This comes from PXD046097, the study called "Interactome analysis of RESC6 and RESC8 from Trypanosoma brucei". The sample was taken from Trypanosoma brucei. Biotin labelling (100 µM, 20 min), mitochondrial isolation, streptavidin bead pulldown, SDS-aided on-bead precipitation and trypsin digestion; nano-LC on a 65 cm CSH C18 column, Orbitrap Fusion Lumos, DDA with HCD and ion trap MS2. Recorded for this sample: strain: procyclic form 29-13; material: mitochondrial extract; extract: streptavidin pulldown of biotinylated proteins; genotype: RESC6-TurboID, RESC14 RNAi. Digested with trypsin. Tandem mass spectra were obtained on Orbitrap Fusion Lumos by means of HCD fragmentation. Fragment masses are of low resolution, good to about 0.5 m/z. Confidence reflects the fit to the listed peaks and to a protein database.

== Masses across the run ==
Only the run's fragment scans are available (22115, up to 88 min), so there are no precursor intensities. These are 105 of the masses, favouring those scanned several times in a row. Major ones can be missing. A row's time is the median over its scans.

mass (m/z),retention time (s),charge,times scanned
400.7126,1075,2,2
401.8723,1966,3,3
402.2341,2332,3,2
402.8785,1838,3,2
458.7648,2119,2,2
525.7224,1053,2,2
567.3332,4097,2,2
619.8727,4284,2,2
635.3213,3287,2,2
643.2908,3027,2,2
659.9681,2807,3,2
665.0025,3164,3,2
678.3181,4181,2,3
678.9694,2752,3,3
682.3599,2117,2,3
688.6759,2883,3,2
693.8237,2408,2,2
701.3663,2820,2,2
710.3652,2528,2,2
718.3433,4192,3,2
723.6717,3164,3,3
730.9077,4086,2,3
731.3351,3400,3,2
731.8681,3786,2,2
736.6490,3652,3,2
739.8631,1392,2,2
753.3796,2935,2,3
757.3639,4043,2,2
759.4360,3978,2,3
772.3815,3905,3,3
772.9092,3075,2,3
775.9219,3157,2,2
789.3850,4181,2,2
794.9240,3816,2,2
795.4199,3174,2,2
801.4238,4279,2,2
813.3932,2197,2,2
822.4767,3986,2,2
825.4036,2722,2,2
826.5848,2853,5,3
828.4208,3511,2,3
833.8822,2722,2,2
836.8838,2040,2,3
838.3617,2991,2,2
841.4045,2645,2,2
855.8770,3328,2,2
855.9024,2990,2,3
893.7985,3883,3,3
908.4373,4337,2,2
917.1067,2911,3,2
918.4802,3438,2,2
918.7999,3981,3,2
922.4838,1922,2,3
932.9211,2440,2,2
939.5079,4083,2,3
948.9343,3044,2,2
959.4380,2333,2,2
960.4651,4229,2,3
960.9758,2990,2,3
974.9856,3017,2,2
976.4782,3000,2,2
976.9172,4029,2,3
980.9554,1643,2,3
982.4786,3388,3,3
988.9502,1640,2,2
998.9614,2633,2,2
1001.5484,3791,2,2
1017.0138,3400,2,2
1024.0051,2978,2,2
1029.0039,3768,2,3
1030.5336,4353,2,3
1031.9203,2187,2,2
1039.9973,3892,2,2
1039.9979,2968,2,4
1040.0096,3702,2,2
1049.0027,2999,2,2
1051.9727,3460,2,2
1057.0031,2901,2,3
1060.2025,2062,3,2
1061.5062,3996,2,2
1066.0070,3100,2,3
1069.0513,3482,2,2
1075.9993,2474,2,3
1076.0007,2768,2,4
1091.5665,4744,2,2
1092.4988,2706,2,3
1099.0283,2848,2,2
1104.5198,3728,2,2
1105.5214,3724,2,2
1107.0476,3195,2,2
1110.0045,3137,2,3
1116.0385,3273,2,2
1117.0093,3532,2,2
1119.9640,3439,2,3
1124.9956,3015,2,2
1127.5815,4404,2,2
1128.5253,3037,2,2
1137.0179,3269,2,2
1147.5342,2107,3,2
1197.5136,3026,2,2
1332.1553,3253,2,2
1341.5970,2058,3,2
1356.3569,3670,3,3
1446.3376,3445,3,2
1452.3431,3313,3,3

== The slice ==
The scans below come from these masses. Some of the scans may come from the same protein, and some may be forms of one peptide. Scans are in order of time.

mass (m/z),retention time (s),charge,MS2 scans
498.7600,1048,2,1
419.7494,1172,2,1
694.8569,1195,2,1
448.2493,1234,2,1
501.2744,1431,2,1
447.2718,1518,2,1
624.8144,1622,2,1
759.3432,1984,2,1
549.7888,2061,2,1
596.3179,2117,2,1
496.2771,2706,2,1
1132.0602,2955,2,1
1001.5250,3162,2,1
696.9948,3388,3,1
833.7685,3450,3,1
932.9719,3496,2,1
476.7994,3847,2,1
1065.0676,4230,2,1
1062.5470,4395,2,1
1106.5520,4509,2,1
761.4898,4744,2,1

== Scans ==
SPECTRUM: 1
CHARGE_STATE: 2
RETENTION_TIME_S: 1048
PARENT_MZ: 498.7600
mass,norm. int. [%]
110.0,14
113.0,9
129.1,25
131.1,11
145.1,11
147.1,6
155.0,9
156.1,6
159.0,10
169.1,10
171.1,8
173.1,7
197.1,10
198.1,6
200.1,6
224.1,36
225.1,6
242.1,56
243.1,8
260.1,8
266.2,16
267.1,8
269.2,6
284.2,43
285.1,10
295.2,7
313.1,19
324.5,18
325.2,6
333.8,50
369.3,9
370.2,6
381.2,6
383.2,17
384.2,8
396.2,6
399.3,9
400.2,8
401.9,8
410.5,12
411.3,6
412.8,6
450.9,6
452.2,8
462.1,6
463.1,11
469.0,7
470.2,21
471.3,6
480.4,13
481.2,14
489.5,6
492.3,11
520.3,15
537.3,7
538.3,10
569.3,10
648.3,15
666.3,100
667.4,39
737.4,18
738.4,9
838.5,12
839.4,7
Proposed peptides:
1) ASTAPVADHK 99%
From: ATP synthase subunit beta, mitochondrial (Tb427.03.1380, Q9GPE9)
Peak identities:
ion	m/z
y6	666.3
b3-H2O	242.1
y6^2+	333.8
y2	284.2
y6 isotope	667.4
y1-H2O	129.1
y4	470.2
b4-H2O	313.1
y7	737.4
y2-H2O	266.2
imm H	110.0
y8	838.5
a2	131.1
y5	569.3
b2	159.0
y7^2+	369.3
y7 isotope	738.4
y3	399.3
b3	260.1
y8 isotope	839.4
y1	147.1
y4 isotope	471.3
y3-H2O	381.2

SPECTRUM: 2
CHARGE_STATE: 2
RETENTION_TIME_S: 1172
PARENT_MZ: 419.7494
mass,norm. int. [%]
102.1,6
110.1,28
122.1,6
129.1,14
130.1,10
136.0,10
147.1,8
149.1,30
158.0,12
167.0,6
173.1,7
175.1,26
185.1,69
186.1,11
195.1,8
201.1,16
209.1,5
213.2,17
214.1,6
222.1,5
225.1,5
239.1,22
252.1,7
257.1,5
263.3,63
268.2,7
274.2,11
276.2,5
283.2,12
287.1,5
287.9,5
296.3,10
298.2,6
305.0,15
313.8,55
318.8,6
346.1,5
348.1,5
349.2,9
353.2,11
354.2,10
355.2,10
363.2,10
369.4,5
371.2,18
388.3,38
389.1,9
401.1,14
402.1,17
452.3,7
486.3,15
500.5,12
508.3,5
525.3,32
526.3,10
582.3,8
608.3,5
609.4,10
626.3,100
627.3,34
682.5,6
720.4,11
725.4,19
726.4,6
Proposed peptides:
1) LVTHNVR 99%
From: Uncharacterized protein (Tb11.55.0016, Q386Z1)
Peak identities:
ion	m/z
y5	626.3
a2	185.1
y4^2+	263.3
y5^2+	313.8
y3	388.3
y5 isotope	627.3
y4	525.3
imm H	110.1
y1	175.1
y6	725.4
y3-NH3	371.2
b2	213.2
y1-NH3	158.0
y2	274.2
y4 isotope	526.3
y6^2+	363.2
y5-NH3	609.4
y3 isotope	389.1
b2-H2O	195.1
y6 isotope	726.4
y2-NH3	257.1
y4-NH3	508.3
y5-H2O	608.3

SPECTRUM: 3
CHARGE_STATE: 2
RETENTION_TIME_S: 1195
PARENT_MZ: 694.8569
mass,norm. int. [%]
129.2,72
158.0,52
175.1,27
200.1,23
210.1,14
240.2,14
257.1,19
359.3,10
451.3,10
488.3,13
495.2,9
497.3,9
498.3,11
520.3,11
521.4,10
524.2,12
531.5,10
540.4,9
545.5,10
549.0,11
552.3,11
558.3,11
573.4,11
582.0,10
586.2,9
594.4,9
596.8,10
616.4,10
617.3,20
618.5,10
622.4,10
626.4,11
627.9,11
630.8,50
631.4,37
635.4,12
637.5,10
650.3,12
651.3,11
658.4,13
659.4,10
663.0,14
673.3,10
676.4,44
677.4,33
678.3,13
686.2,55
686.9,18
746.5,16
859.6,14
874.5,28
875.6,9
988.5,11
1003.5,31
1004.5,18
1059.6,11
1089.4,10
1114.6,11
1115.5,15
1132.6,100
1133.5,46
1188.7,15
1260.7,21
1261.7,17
Proposed peptides:
1) KKEEQEEELAR 99%
From: Dynein heavy chain, putative (Tb03.27F10.490, Q57WX6)
Peak identities:
ion	m/z
y9	1132.6
parent-H2O^2+	686.2
y10^2+	630.8
y9 isotope	1133.5
y8	1003.5
y7	874.5
y1	175.1
y10	1260.7
y5	617.3
b2	257.1
y8 isotope	1004.5
y10 isotope	1261.7
y6	746.5
b2-NH3	240.2
y4	488.3
b5-NH3	626.4
b4-NH3	498.3
y3	359.3
b4-H2O	497.3
y7 isotope	875.6

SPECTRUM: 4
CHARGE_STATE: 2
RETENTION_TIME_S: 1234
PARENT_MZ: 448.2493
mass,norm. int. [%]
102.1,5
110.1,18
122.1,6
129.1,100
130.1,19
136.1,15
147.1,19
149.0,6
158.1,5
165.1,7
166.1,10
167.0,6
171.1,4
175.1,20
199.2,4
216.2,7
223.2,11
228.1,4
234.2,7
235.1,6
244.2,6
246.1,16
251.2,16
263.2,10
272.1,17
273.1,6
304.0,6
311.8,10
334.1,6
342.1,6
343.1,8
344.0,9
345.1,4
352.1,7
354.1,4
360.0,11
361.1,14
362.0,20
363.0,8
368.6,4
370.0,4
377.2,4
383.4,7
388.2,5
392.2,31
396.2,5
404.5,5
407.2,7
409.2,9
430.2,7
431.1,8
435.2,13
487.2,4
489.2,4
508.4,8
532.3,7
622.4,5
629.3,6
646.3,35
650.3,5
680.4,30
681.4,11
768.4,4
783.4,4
Proposed peptides:
1) SKGDVYVK 99%
From: ATP-dependent DEAD/H RNA helicase, putative (Tb11.02.4920, Q384W4)
Peak identities:
ion	m/z
y1-H2O	129.1
y3-NH3	392.2
y6	680.4
y1	147.1
y2	246.1
imm Y	136.1
y6 isotope	681.4
y3	409.2
y4	508.4
b2	216.2
a6	622.4
b6	650.3
b4	388.2
b2-NH3	199.2
b5	487.2

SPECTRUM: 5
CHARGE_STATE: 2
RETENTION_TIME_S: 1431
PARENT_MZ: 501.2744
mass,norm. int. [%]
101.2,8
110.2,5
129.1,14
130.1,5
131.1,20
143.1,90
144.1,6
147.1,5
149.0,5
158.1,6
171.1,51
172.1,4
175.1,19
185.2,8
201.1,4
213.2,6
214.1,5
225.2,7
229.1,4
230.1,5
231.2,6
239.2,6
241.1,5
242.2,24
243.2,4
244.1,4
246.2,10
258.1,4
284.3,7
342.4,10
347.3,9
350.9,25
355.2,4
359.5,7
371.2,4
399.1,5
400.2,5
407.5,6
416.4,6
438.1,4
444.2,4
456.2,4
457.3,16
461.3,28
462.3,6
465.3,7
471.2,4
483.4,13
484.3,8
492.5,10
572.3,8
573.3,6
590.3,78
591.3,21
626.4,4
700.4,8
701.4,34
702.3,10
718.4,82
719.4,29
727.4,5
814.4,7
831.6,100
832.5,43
Proposed peptides:
1) AVLQENTAR 99%
From: Uncharacterized protein (Tb09.211.3700, Q38DD9)
Peak identities:
ion	m/z
y7	831.6
a2	143.1
y6	718.4
y5	590.3
b2	171.1
y7 isotope	832.5
y6-NH3	701.4
y6 isotope	719.4
y4	461.3
y6-H2O^2+	350.9
y5 isotope	591.3
y1	175.1
y6-NH3 isotope	702.3
y2	246.2
parent-H2O^2+	492.5
y3	347.3
y5-H2O	572.3
y6-H2O	700.4
y7-NH3	814.4
b3	284.3
y4 isotope	462.3
y1-NH3	158.1
y4^2+	231.2

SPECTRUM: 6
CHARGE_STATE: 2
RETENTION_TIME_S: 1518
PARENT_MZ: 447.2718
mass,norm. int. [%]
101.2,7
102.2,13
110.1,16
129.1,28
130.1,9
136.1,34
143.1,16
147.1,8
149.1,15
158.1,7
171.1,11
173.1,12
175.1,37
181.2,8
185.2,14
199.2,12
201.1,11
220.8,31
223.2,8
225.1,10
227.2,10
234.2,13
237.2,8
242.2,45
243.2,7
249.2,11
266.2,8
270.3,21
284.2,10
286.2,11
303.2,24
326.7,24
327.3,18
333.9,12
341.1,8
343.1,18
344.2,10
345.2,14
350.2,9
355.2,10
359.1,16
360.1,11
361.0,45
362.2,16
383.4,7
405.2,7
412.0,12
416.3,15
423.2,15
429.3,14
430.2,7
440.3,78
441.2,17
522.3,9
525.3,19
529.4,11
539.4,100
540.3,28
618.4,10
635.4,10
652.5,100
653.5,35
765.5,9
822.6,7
Proposed peptides:
1) AGILVHQR 99%
From: Uncharacterized protein (Tb09.211.3700, Q38DD9)
Peak identities:
ion	m/z
y5	652.5
y4	539.4
y3	440.3
b3	242.2
y1	175.1
y5 isotope	653.5
y4 isotope	540.3
b2	129.1
y5^2+	326.7
y2	303.2
y4^2+	270.3
y3 isotope	441.2
imm H	110.1
y3-NH3	423.2
y7^2+	412.0
y2-NH3	286.2
y5-NH3	635.4
b4	355.2
y6	765.5
y4-NH3	522.3
y7	822.6
y1-NH3	158.1
y6^2+	383.4
a2	101.2

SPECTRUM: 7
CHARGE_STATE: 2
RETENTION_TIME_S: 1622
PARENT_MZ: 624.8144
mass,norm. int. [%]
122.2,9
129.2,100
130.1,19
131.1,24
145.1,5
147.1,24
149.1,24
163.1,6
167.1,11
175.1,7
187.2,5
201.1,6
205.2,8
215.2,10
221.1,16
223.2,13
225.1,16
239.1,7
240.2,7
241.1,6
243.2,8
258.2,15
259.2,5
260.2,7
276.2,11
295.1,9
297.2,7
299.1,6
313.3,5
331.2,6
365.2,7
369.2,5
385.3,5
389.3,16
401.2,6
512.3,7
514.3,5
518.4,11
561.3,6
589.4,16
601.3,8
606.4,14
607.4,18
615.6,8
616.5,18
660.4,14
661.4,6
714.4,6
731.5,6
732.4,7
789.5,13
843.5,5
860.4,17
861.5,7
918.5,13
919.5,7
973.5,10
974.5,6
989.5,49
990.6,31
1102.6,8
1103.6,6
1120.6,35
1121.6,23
Proposed peptides:
1) KMAEEAAELEK 99%
From: ATP synthase subunit beta, mitochondrial (Tb427.03.1380, Q9GPE9)
Peak identities:
ion	m/z
y1-H2O	129.2
y9	989.5
y10	1120.6
y9 isotope	990.6
y1	147.1
y10 isotope	1121.6
b8	860.4
y3	389.3
y5 or b5	589.4
y2-H2O	258.2
y6 or b6	660.4
y7	789.5
y8	918.5
y2	276.2
y4	518.4
b9	973.5
y5^2+ or b5^2+	295.1
b2-NH3	243.2
b2	260.2
b8 isotope	861.5
y8 isotope	919.5
b9 isotope	974.5
b7	731.5
b3	331.2
b7-NH3	714.4
b3-H2O	313.3
b8-NH3	843.5

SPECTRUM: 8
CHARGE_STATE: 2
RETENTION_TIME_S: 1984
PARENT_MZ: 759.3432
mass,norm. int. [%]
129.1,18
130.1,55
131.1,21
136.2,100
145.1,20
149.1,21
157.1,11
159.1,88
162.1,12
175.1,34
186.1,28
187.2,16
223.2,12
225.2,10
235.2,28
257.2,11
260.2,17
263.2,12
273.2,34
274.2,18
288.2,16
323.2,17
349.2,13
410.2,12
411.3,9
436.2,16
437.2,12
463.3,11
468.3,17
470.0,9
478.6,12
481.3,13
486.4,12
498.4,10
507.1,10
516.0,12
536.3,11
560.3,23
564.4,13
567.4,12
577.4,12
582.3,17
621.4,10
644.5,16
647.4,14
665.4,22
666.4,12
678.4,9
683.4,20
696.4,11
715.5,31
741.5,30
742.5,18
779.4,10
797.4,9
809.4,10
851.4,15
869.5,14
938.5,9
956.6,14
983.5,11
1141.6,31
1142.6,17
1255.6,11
Proposed peptides: unassigned

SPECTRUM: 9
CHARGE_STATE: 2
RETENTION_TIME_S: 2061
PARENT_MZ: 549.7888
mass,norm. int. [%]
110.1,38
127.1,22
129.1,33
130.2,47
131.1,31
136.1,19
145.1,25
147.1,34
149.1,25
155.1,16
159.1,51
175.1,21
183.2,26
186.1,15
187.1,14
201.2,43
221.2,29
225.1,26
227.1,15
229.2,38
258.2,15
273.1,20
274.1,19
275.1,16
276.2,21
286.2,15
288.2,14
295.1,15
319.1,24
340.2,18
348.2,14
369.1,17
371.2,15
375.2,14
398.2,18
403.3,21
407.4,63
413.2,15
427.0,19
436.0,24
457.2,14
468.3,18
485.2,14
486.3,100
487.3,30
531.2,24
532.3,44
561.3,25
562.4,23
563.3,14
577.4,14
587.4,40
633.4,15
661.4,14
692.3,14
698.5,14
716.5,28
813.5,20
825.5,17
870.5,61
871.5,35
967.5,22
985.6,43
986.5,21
Proposed peptides:
1) LDGPETPLEK 99%
From: Uncharacterized protein (Tb09.160.3800, Q38F25)
Peak identities:
ion	m/z
y4	486.3
y7^2+	407.4
y8	870.5
y1-NH3	130.2
a2	201.2
y9	985.6
y5	587.4
b2	229.2
y8 isotope	871.5
y1	147.1
y1-H2O	129.1
y4 isotope	487.3
y6	716.5
y8^2+	436.0
y9-H2O	967.5
y2	276.2
y9 isotope	986.5
y7	813.5
y4-H2O	468.3
b3	286.2
a3 or y2-H2O	258.2
b7-H2O	692.3
y6-H2O	698.5

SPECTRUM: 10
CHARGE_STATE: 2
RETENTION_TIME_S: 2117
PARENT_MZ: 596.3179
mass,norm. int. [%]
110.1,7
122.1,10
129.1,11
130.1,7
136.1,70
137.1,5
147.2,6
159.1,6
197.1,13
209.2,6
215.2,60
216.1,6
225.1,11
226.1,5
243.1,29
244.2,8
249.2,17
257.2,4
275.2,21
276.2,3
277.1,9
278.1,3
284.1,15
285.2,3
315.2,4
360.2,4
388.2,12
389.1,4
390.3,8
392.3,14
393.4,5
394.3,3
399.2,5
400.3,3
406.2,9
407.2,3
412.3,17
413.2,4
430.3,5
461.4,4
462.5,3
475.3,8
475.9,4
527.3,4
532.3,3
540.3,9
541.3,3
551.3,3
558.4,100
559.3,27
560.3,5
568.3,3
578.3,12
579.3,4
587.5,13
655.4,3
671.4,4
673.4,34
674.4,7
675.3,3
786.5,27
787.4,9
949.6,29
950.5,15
Proposed peptides: none found

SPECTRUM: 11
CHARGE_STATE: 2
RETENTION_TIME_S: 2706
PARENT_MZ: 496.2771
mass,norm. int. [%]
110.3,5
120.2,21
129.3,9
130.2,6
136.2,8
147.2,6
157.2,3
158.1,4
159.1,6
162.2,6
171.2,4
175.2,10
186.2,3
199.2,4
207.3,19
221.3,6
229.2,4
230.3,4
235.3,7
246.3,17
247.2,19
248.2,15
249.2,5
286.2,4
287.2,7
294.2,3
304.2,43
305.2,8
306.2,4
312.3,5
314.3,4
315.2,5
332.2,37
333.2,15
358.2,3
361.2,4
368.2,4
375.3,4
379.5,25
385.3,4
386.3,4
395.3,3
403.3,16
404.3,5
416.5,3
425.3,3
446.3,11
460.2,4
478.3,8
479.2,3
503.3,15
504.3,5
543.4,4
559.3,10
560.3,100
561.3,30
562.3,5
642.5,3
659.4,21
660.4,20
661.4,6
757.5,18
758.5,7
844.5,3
Proposed peptides:
1) FSPTLLGEK 99%
From: ATP-dependent DEAD/H RNA helicase, putative (Tb11.02.4920, Q384W4)
Peak identities:
ion	m/z
a3	304.2
b3	332.2
y7^2+	379.5
b6	659.4
y6	660.4
a2	207.3
y7	757.5
y3	333.2
y4	446.3
y5	559.3
b2	235.3
y7 isotope	758.5
y1	147.2
y6 isotope	661.4
b3-H2O	314.3
y8	844.5
y6-H2O	642.5

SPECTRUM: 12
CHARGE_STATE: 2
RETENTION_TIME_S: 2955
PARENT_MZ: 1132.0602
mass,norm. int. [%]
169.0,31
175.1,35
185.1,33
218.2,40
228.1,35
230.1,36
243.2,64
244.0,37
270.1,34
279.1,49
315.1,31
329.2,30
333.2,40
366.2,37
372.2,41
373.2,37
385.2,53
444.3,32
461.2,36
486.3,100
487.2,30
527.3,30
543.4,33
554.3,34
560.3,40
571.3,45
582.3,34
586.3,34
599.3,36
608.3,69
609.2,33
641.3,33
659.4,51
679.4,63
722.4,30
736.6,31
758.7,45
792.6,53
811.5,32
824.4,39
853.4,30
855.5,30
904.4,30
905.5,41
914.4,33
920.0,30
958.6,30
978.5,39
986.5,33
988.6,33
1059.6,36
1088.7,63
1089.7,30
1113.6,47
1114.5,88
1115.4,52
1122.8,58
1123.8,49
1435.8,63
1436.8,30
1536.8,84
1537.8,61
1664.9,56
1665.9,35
Proposed peptides:
1) LEENIKTAEEQGELAFQDAK 99%
Peak identities:
ion	m/z
b4	486.3
y14	1536.8
y5	608.3
b2	243.2
y13	1435.8
y6	679.4
y14 isotope	1537.8
parent-H2O^2+	1122.8
y15	1664.9
y7	792.6
b3	372.2
y3	333.2
y2	218.2
y9	978.5
b5	599.3
y4	461.2
y15 isotope	1665.9
b5-NH3	582.3
y5 isotope	609.2
b7-NH3	811.5
b13^2+	736.6
y13 isotope	1436.8
b4 isotope	487.2

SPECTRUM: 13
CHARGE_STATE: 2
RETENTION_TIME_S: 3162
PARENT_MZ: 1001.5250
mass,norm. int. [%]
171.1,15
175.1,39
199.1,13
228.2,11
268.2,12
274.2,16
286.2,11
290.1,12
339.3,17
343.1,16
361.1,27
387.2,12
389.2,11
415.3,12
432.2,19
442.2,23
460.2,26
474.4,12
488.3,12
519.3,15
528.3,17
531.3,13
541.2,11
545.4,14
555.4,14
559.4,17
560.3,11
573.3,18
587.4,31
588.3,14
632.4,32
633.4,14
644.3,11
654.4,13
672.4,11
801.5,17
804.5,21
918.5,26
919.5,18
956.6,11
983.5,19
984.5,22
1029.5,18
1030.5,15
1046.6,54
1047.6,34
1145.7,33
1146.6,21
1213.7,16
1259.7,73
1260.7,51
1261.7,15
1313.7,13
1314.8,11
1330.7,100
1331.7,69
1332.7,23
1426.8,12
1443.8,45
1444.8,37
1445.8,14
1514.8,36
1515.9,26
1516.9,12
Proposed peptides:
1) VVSAMALANVQNGDLSSAVR 99%
From: Uncharacterized protein (Tb09.211.3700, Q38DD9)
Peak identities:
ion	m/z
y13	1330.7
y12	1259.7
y13 isotope	1331.7
y10	1046.6
y12 isotope	1260.7
y14	1443.8
y1	175.1
y14 isotope	1444.8
y15	1514.8
y10 isotope	1047.6
y11	1145.7
y6	632.4
y15 isotope	1515.9
a5	460.2
y9	918.5
y11 isotope	1146.6
y8	804.5
y4	432.2
y11^2+	573.3
y9 isotope	919.5
y10-NH3	1029.5
b4-H2O	339.3
b6	559.4
y2	274.2
a2	171.1
y5	519.3
y6 isotope	633.4
y13-NH3	1313.7
a6	531.3
b2	199.1
b7-H2O	654.4
y14-NH3	1426.8
b5	488.3
y4-NH3	415.3
b3-H2O	268.2
a7	644.3
b10	956.6
y13-NH3 isotope	1314.8
b7	672.4
b3	286.2

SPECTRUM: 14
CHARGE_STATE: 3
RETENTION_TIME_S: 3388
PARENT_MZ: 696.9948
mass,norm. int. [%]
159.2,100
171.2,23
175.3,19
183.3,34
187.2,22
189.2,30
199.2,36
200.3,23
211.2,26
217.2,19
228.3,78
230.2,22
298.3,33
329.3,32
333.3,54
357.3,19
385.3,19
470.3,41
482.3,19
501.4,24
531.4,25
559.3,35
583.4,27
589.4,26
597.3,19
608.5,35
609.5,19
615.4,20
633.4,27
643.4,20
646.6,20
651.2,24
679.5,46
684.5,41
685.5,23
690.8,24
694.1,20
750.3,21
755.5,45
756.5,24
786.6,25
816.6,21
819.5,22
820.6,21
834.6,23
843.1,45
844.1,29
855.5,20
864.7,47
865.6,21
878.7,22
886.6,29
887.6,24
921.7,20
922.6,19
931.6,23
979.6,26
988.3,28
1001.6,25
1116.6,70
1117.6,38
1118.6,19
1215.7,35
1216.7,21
Proposed peptides:
1) ESVSDWGLVDDMATIHSAR 99%
From: Uncharacterized protein (Tb05.3C6.760, Q582B2)
Peak identities:
ion	m/z
imm W	159.2
y2-H2O	228.3
y10	1116.6
y3	333.3
y7	755.5
y4	470.3
y6	684.5
y10 isotope	1117.6
b2-H2O	199.2
y11^2+	608.5
y11	1215.7
b3-H2O	298.3
a2	189.2
y8	886.6
y5	583.4
y14^2+	786.6
y9	1001.6
y7 isotope	756.5
y9^2+	501.4
y6 isotope	685.5
y11 isotope	1216.7
b2	217.2
b4-H2O	385.3
y1	175.3

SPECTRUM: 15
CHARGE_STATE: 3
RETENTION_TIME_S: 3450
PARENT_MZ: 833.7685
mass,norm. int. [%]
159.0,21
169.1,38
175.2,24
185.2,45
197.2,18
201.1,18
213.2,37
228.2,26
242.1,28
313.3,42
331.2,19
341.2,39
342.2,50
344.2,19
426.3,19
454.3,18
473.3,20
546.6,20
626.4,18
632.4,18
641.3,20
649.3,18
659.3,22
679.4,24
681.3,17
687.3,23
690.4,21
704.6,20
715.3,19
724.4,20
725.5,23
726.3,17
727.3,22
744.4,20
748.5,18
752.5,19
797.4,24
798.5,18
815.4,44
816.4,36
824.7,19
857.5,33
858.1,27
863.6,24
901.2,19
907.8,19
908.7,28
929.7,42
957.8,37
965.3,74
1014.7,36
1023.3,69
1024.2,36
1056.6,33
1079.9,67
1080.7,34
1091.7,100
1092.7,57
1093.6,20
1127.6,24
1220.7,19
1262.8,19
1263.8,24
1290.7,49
Proposed peptides:
1) SGPVIMVAKEEHEPMDVTLFIR at M+1 99%
From: Uncharacterized protein (Tb09.211.3700, Q38DD9)
Peak identities:
ion	m/z
y9	1091.7
y17^2+	1023.3
y18^2+	1079.9
y9 isotope	1092.7
b4	341.2
y16^2+	957.8
b3	242.1
y7	863.6
y1	175.2
y11^2+	679.4
b13^2+	704.6
y9^2+	546.6
y10	1220.7
y15^2+	907.8
y5-NH3	632.4
b5	454.3
y5	649.3
y6	748.5

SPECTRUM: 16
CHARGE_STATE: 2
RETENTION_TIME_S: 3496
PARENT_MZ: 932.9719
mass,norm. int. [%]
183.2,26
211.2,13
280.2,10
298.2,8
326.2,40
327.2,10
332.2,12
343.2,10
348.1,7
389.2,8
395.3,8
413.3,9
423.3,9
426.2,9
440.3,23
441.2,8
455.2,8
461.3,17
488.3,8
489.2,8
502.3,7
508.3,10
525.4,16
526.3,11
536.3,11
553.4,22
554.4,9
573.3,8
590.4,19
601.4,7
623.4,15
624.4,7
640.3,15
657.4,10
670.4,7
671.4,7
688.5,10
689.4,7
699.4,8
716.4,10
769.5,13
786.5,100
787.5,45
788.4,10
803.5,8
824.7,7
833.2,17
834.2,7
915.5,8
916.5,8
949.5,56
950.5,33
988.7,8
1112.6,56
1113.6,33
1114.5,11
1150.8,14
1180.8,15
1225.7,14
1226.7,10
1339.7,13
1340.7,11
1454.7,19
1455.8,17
Proposed peptides:
1) LSPLDNLYYPVEENAK 99%
From: Uncharacterized protein (Tb09.160.3800, Q38F25)
Peak identities:
ion	m/z
y7	786.5
y8	949.5
y9	1112.6
y7 isotope	787.5
y9 isotope	1113.6
y8 isotope	950.5
b2-H2O	183.2
y5	590.4
y12	1454.7
y4	461.3
y12 isotope	1455.8
y14^2+	833.2
b6	640.3
b6-NH3	623.4
y10	1225.7
y7-NH3	769.5
y11	1339.7
y3	332.2
b5	526.3
y11 isotope	1340.7
b5-H2O	508.3
b3-H2O	280.2
y10 isotope	1226.7
y5-NH3	573.3
b3	298.2
b8	916.5
y6	689.4
b6-NH3 isotope	624.4
y11^2+	670.4

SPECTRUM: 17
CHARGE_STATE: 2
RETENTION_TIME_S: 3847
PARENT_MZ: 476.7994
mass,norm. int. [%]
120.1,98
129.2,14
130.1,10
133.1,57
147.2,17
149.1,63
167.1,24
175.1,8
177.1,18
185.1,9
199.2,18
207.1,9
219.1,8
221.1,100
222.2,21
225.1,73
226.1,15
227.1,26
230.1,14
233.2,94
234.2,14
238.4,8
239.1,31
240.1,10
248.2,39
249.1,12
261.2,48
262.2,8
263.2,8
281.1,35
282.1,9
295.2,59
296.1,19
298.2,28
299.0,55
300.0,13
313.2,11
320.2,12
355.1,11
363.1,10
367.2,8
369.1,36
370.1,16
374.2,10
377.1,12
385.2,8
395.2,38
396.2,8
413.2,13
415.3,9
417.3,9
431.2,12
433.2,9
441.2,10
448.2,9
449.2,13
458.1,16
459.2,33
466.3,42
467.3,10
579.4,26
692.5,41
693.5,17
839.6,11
Proposed peptides:
1) LFLIAFTK 99%
From: Small ribosomal subunit protein eS1 (Tb10.70.3360, Q38BK6)
Peak identities:
ion	m/z
imm F	120.1
a2	233.2
b2	261.2
y4	466.3
y6	692.5
y2	248.2
y3	395.2
y5	579.4
y1	147.2
y6 isotope	693.5
y1-H2O	129.2
y2-H2O	230.1
y7	839.6
y4 isotope	467.3
b3	374.2
y3 isotope	396.2

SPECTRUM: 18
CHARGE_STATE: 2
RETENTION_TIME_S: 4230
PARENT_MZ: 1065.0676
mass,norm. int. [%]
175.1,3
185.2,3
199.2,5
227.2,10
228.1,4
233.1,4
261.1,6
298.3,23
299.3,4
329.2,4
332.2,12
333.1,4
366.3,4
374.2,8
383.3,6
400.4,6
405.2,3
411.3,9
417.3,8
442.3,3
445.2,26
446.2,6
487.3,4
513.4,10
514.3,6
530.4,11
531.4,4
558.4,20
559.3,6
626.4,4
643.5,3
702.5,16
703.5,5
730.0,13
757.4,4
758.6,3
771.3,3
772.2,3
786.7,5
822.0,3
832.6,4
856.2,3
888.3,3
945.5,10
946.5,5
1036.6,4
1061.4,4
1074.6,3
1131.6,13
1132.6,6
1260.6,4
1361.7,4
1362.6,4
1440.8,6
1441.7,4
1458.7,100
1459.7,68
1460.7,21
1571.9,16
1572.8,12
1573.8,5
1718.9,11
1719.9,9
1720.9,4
Proposed peptides:
1) LLALFLPTEGEGGEPSLTER 99%
From: Dynein heavy chain, putative (Tb03.27F10.490, Q57WX6)
Peak identities:
ion	m/z
y14	1458.7
y14 isotope	1459.7
b3	298.3
b5	558.4
y6	702.5
y15	1571.9
y11	1131.6
y14^2+	730.0
y15 isotope	1572.8
y16	1718.9
a5	530.4
b2	227.2
y9	945.5
b4	411.3
y16 isotope	1719.9
b5 isotope	559.3
y14-H2O	1440.8
y11 isotope	1132.6
a4	383.3
y9 isotope	946.5
y15^2+	786.7
y6 isotope	703.5
a2	199.2
y13	1361.7
y12	1260.6
y13 isotope	1362.6
y3	405.2
y1	175.1
a6	643.5
y10	1074.6

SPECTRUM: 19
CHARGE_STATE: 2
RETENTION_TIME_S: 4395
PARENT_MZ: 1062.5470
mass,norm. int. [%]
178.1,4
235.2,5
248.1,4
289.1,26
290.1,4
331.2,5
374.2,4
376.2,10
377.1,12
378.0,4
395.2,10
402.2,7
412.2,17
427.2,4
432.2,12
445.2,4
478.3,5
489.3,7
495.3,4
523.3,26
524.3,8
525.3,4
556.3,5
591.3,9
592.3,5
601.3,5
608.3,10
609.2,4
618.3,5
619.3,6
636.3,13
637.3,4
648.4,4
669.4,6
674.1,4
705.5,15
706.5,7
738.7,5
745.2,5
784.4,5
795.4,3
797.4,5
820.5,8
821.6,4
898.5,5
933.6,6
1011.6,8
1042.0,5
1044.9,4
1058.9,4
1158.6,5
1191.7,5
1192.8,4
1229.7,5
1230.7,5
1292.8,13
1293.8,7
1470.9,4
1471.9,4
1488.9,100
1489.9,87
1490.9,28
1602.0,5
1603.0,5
Proposed peptides:
1) FSC[Carbamidomethyl]QIPVTEELDGGLFALK 90%
From: Uncharacterized protein (Tb05.3C6.760, Q582B2)
Peak identities:
ion	m/z
y14	1488.9
y14 isotope	1489.9
b4	523.3
y7	705.5
b5	636.3
y12	1292.8
b3-H2O	377.1
b3	395.2
a5	608.3
y5	591.3
b4 isotope	524.3
y8	820.5
y7 isotope	706.5
y12 isotope	1293.8
b5-NH3	619.3
y14^2+	745.2
b2	235.2
y15	1602.0
y11	1191.7
y3	331.2
y4	478.3
y15 isotope	1603.0
b5-H2O	618.3
y6	648.4
a4	495.3
b5 isotope	637.3
y8 isotope	821.6
y11 isotope	1192.8
y14-H2O	1470.9
b3-H2O isotope	378.0

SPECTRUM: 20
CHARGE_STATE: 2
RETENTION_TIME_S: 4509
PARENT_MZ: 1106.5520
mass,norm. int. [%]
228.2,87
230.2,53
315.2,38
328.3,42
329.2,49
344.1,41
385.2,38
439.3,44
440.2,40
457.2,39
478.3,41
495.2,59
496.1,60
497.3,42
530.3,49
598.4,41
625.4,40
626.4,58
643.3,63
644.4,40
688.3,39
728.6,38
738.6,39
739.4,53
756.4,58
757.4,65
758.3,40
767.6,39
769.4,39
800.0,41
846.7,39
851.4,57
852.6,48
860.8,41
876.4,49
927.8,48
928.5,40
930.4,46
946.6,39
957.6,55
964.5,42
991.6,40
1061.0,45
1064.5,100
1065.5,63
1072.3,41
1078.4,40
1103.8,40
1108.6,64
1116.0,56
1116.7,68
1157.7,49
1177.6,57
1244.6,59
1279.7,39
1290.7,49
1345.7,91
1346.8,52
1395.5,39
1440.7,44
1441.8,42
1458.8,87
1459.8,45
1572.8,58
Proposed peptides: unidentified

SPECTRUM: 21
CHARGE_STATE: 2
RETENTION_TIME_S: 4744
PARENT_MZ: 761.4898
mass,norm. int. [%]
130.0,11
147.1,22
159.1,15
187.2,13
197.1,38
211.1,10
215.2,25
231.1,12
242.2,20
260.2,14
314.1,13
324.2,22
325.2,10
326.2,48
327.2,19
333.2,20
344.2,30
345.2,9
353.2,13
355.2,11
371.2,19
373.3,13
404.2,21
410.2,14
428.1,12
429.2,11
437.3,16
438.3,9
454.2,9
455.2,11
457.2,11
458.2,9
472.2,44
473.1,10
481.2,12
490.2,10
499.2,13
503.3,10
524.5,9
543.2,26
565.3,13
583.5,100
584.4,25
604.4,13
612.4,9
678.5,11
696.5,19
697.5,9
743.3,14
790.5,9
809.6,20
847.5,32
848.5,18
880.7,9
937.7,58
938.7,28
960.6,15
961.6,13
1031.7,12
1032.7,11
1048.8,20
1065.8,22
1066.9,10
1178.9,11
Proposed peptides:
1) LTELQGALIPLLLK 99%
From: ATP-dependent DEAD/H RNA helicase, putative (Tb11.02.4920, Q384W4)
Peak identities:
ion	m/z
y5	583.5
y9	937.7
b3-H2O	326.2
b2-H2O	197.1
b3	344.2
y9 isotope	938.7
y5 isotope	584.4
b2	215.2
y10	1065.8
y1	147.1
y2-H2O	242.2
y10-NH3	1048.8
y7	809.6
y6	696.5
y2	260.2
a2	187.2
y3	373.3
y6-H2O	678.5
y11	1178.9
b4	457.2
y10 isotope	1066.9
y8	880.7
y6 isotope	697.5

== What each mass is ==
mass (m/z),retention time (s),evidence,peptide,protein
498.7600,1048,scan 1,ASTAPVADHK,Tb427.03.1380
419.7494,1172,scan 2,LVTHNVR,Uncharacterized protein (Q386Z1)
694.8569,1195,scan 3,KKEEQEEELAR,Tb03.27F10.490
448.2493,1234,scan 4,SKGDVYVK,"ATP-dependent DEAD/H RNA helicase, putative (Q384W4)"
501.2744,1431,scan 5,AVLQENTAR,Uncharacterized protein (Q38DD9)
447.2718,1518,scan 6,AGILVHQR,Uncharacterized protein (Q38DD9)
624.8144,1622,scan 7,KMAEEAAELEK,Tb427.03.1380
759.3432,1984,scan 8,unknown,-
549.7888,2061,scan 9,LDGPETPLEK,Uncharacterized protein (Q38F25)
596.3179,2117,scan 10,unknown,-
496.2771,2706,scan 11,FSPTLLGEK,"ATP-dependent DEAD/H RNA helicase, putative (Q384W4)"
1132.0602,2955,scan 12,LEENIKTAEEQGELAFQDAK,-
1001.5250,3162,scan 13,VVSAMALANVQNGDLSSAVR,Uncharacterized protein (Q38DD9)
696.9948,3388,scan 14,ESVSDWGLVDDMATIHSAR,Tb05.3C6.760
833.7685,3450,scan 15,SGPVIMVAKEEHEPMDVTLFIR at M+1,Uncharacterized protein (Q38DD9)
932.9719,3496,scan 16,LSPLDNLYYPVEENAK,Uncharacterized protein (Q38F25)
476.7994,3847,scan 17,LFLIAFTK,Small ribosomal subunit protein eS1 (Q38BK6)
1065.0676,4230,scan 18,LLALFLPTEGEGGEPSLTER,Tb03.27F10.490
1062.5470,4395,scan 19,FSC[Carbamidomethyl]QIPVTEELDGGLFALK,Tb05.3C6.760
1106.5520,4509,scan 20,unknown,-
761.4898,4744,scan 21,LTELQGALIPLLLK,"ATP-dependent DEAD/H RNA helicase, putative (Q384W4)"

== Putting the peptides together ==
- Scans 1 and 7: 2 peptides of ATP synthase subunit beta, mitochondrial (Tb427.03.1380, Q9GPE9). These scans cover residues 22-31 and 498-508 of its 519 residues.
- Scans 3 and 18: 2 peptides of Dynein heavy chain, putative (Tb03.27F10.490, Q57WX6). These scans cover residues 2344-2363 and 3391-3401 of its 4639 residues.
- Scans 4, 11 and 21: 3 peptides of ATP-dependent DEAD/H RNA helicase, putative (Tb11.02.4920, Q384W4). These scans cover residues 121-134, 236-244 and 425-432 of its 550 residues.
- Scans 5, 6, 13 and 15: 4 peptides of Uncharacterized protein (Tb09.211.3700, Q38DD9). These scans cover residues 55-63, 192-233 and 256-263 of its 343 residues.
- Scans 9 and 16: 2 peptides of Uncharacterized protein (Tb09.160.3800, Q38F25). These scans cover residues 83-92 and 199-214 of its 274 residues.
- Scans 14 and 19: 2 peptides of Uncharacterized protein (Tb05.3C6.760, Q582B2). These scans cover residues 218-236 and 245-263 of its 322 residues.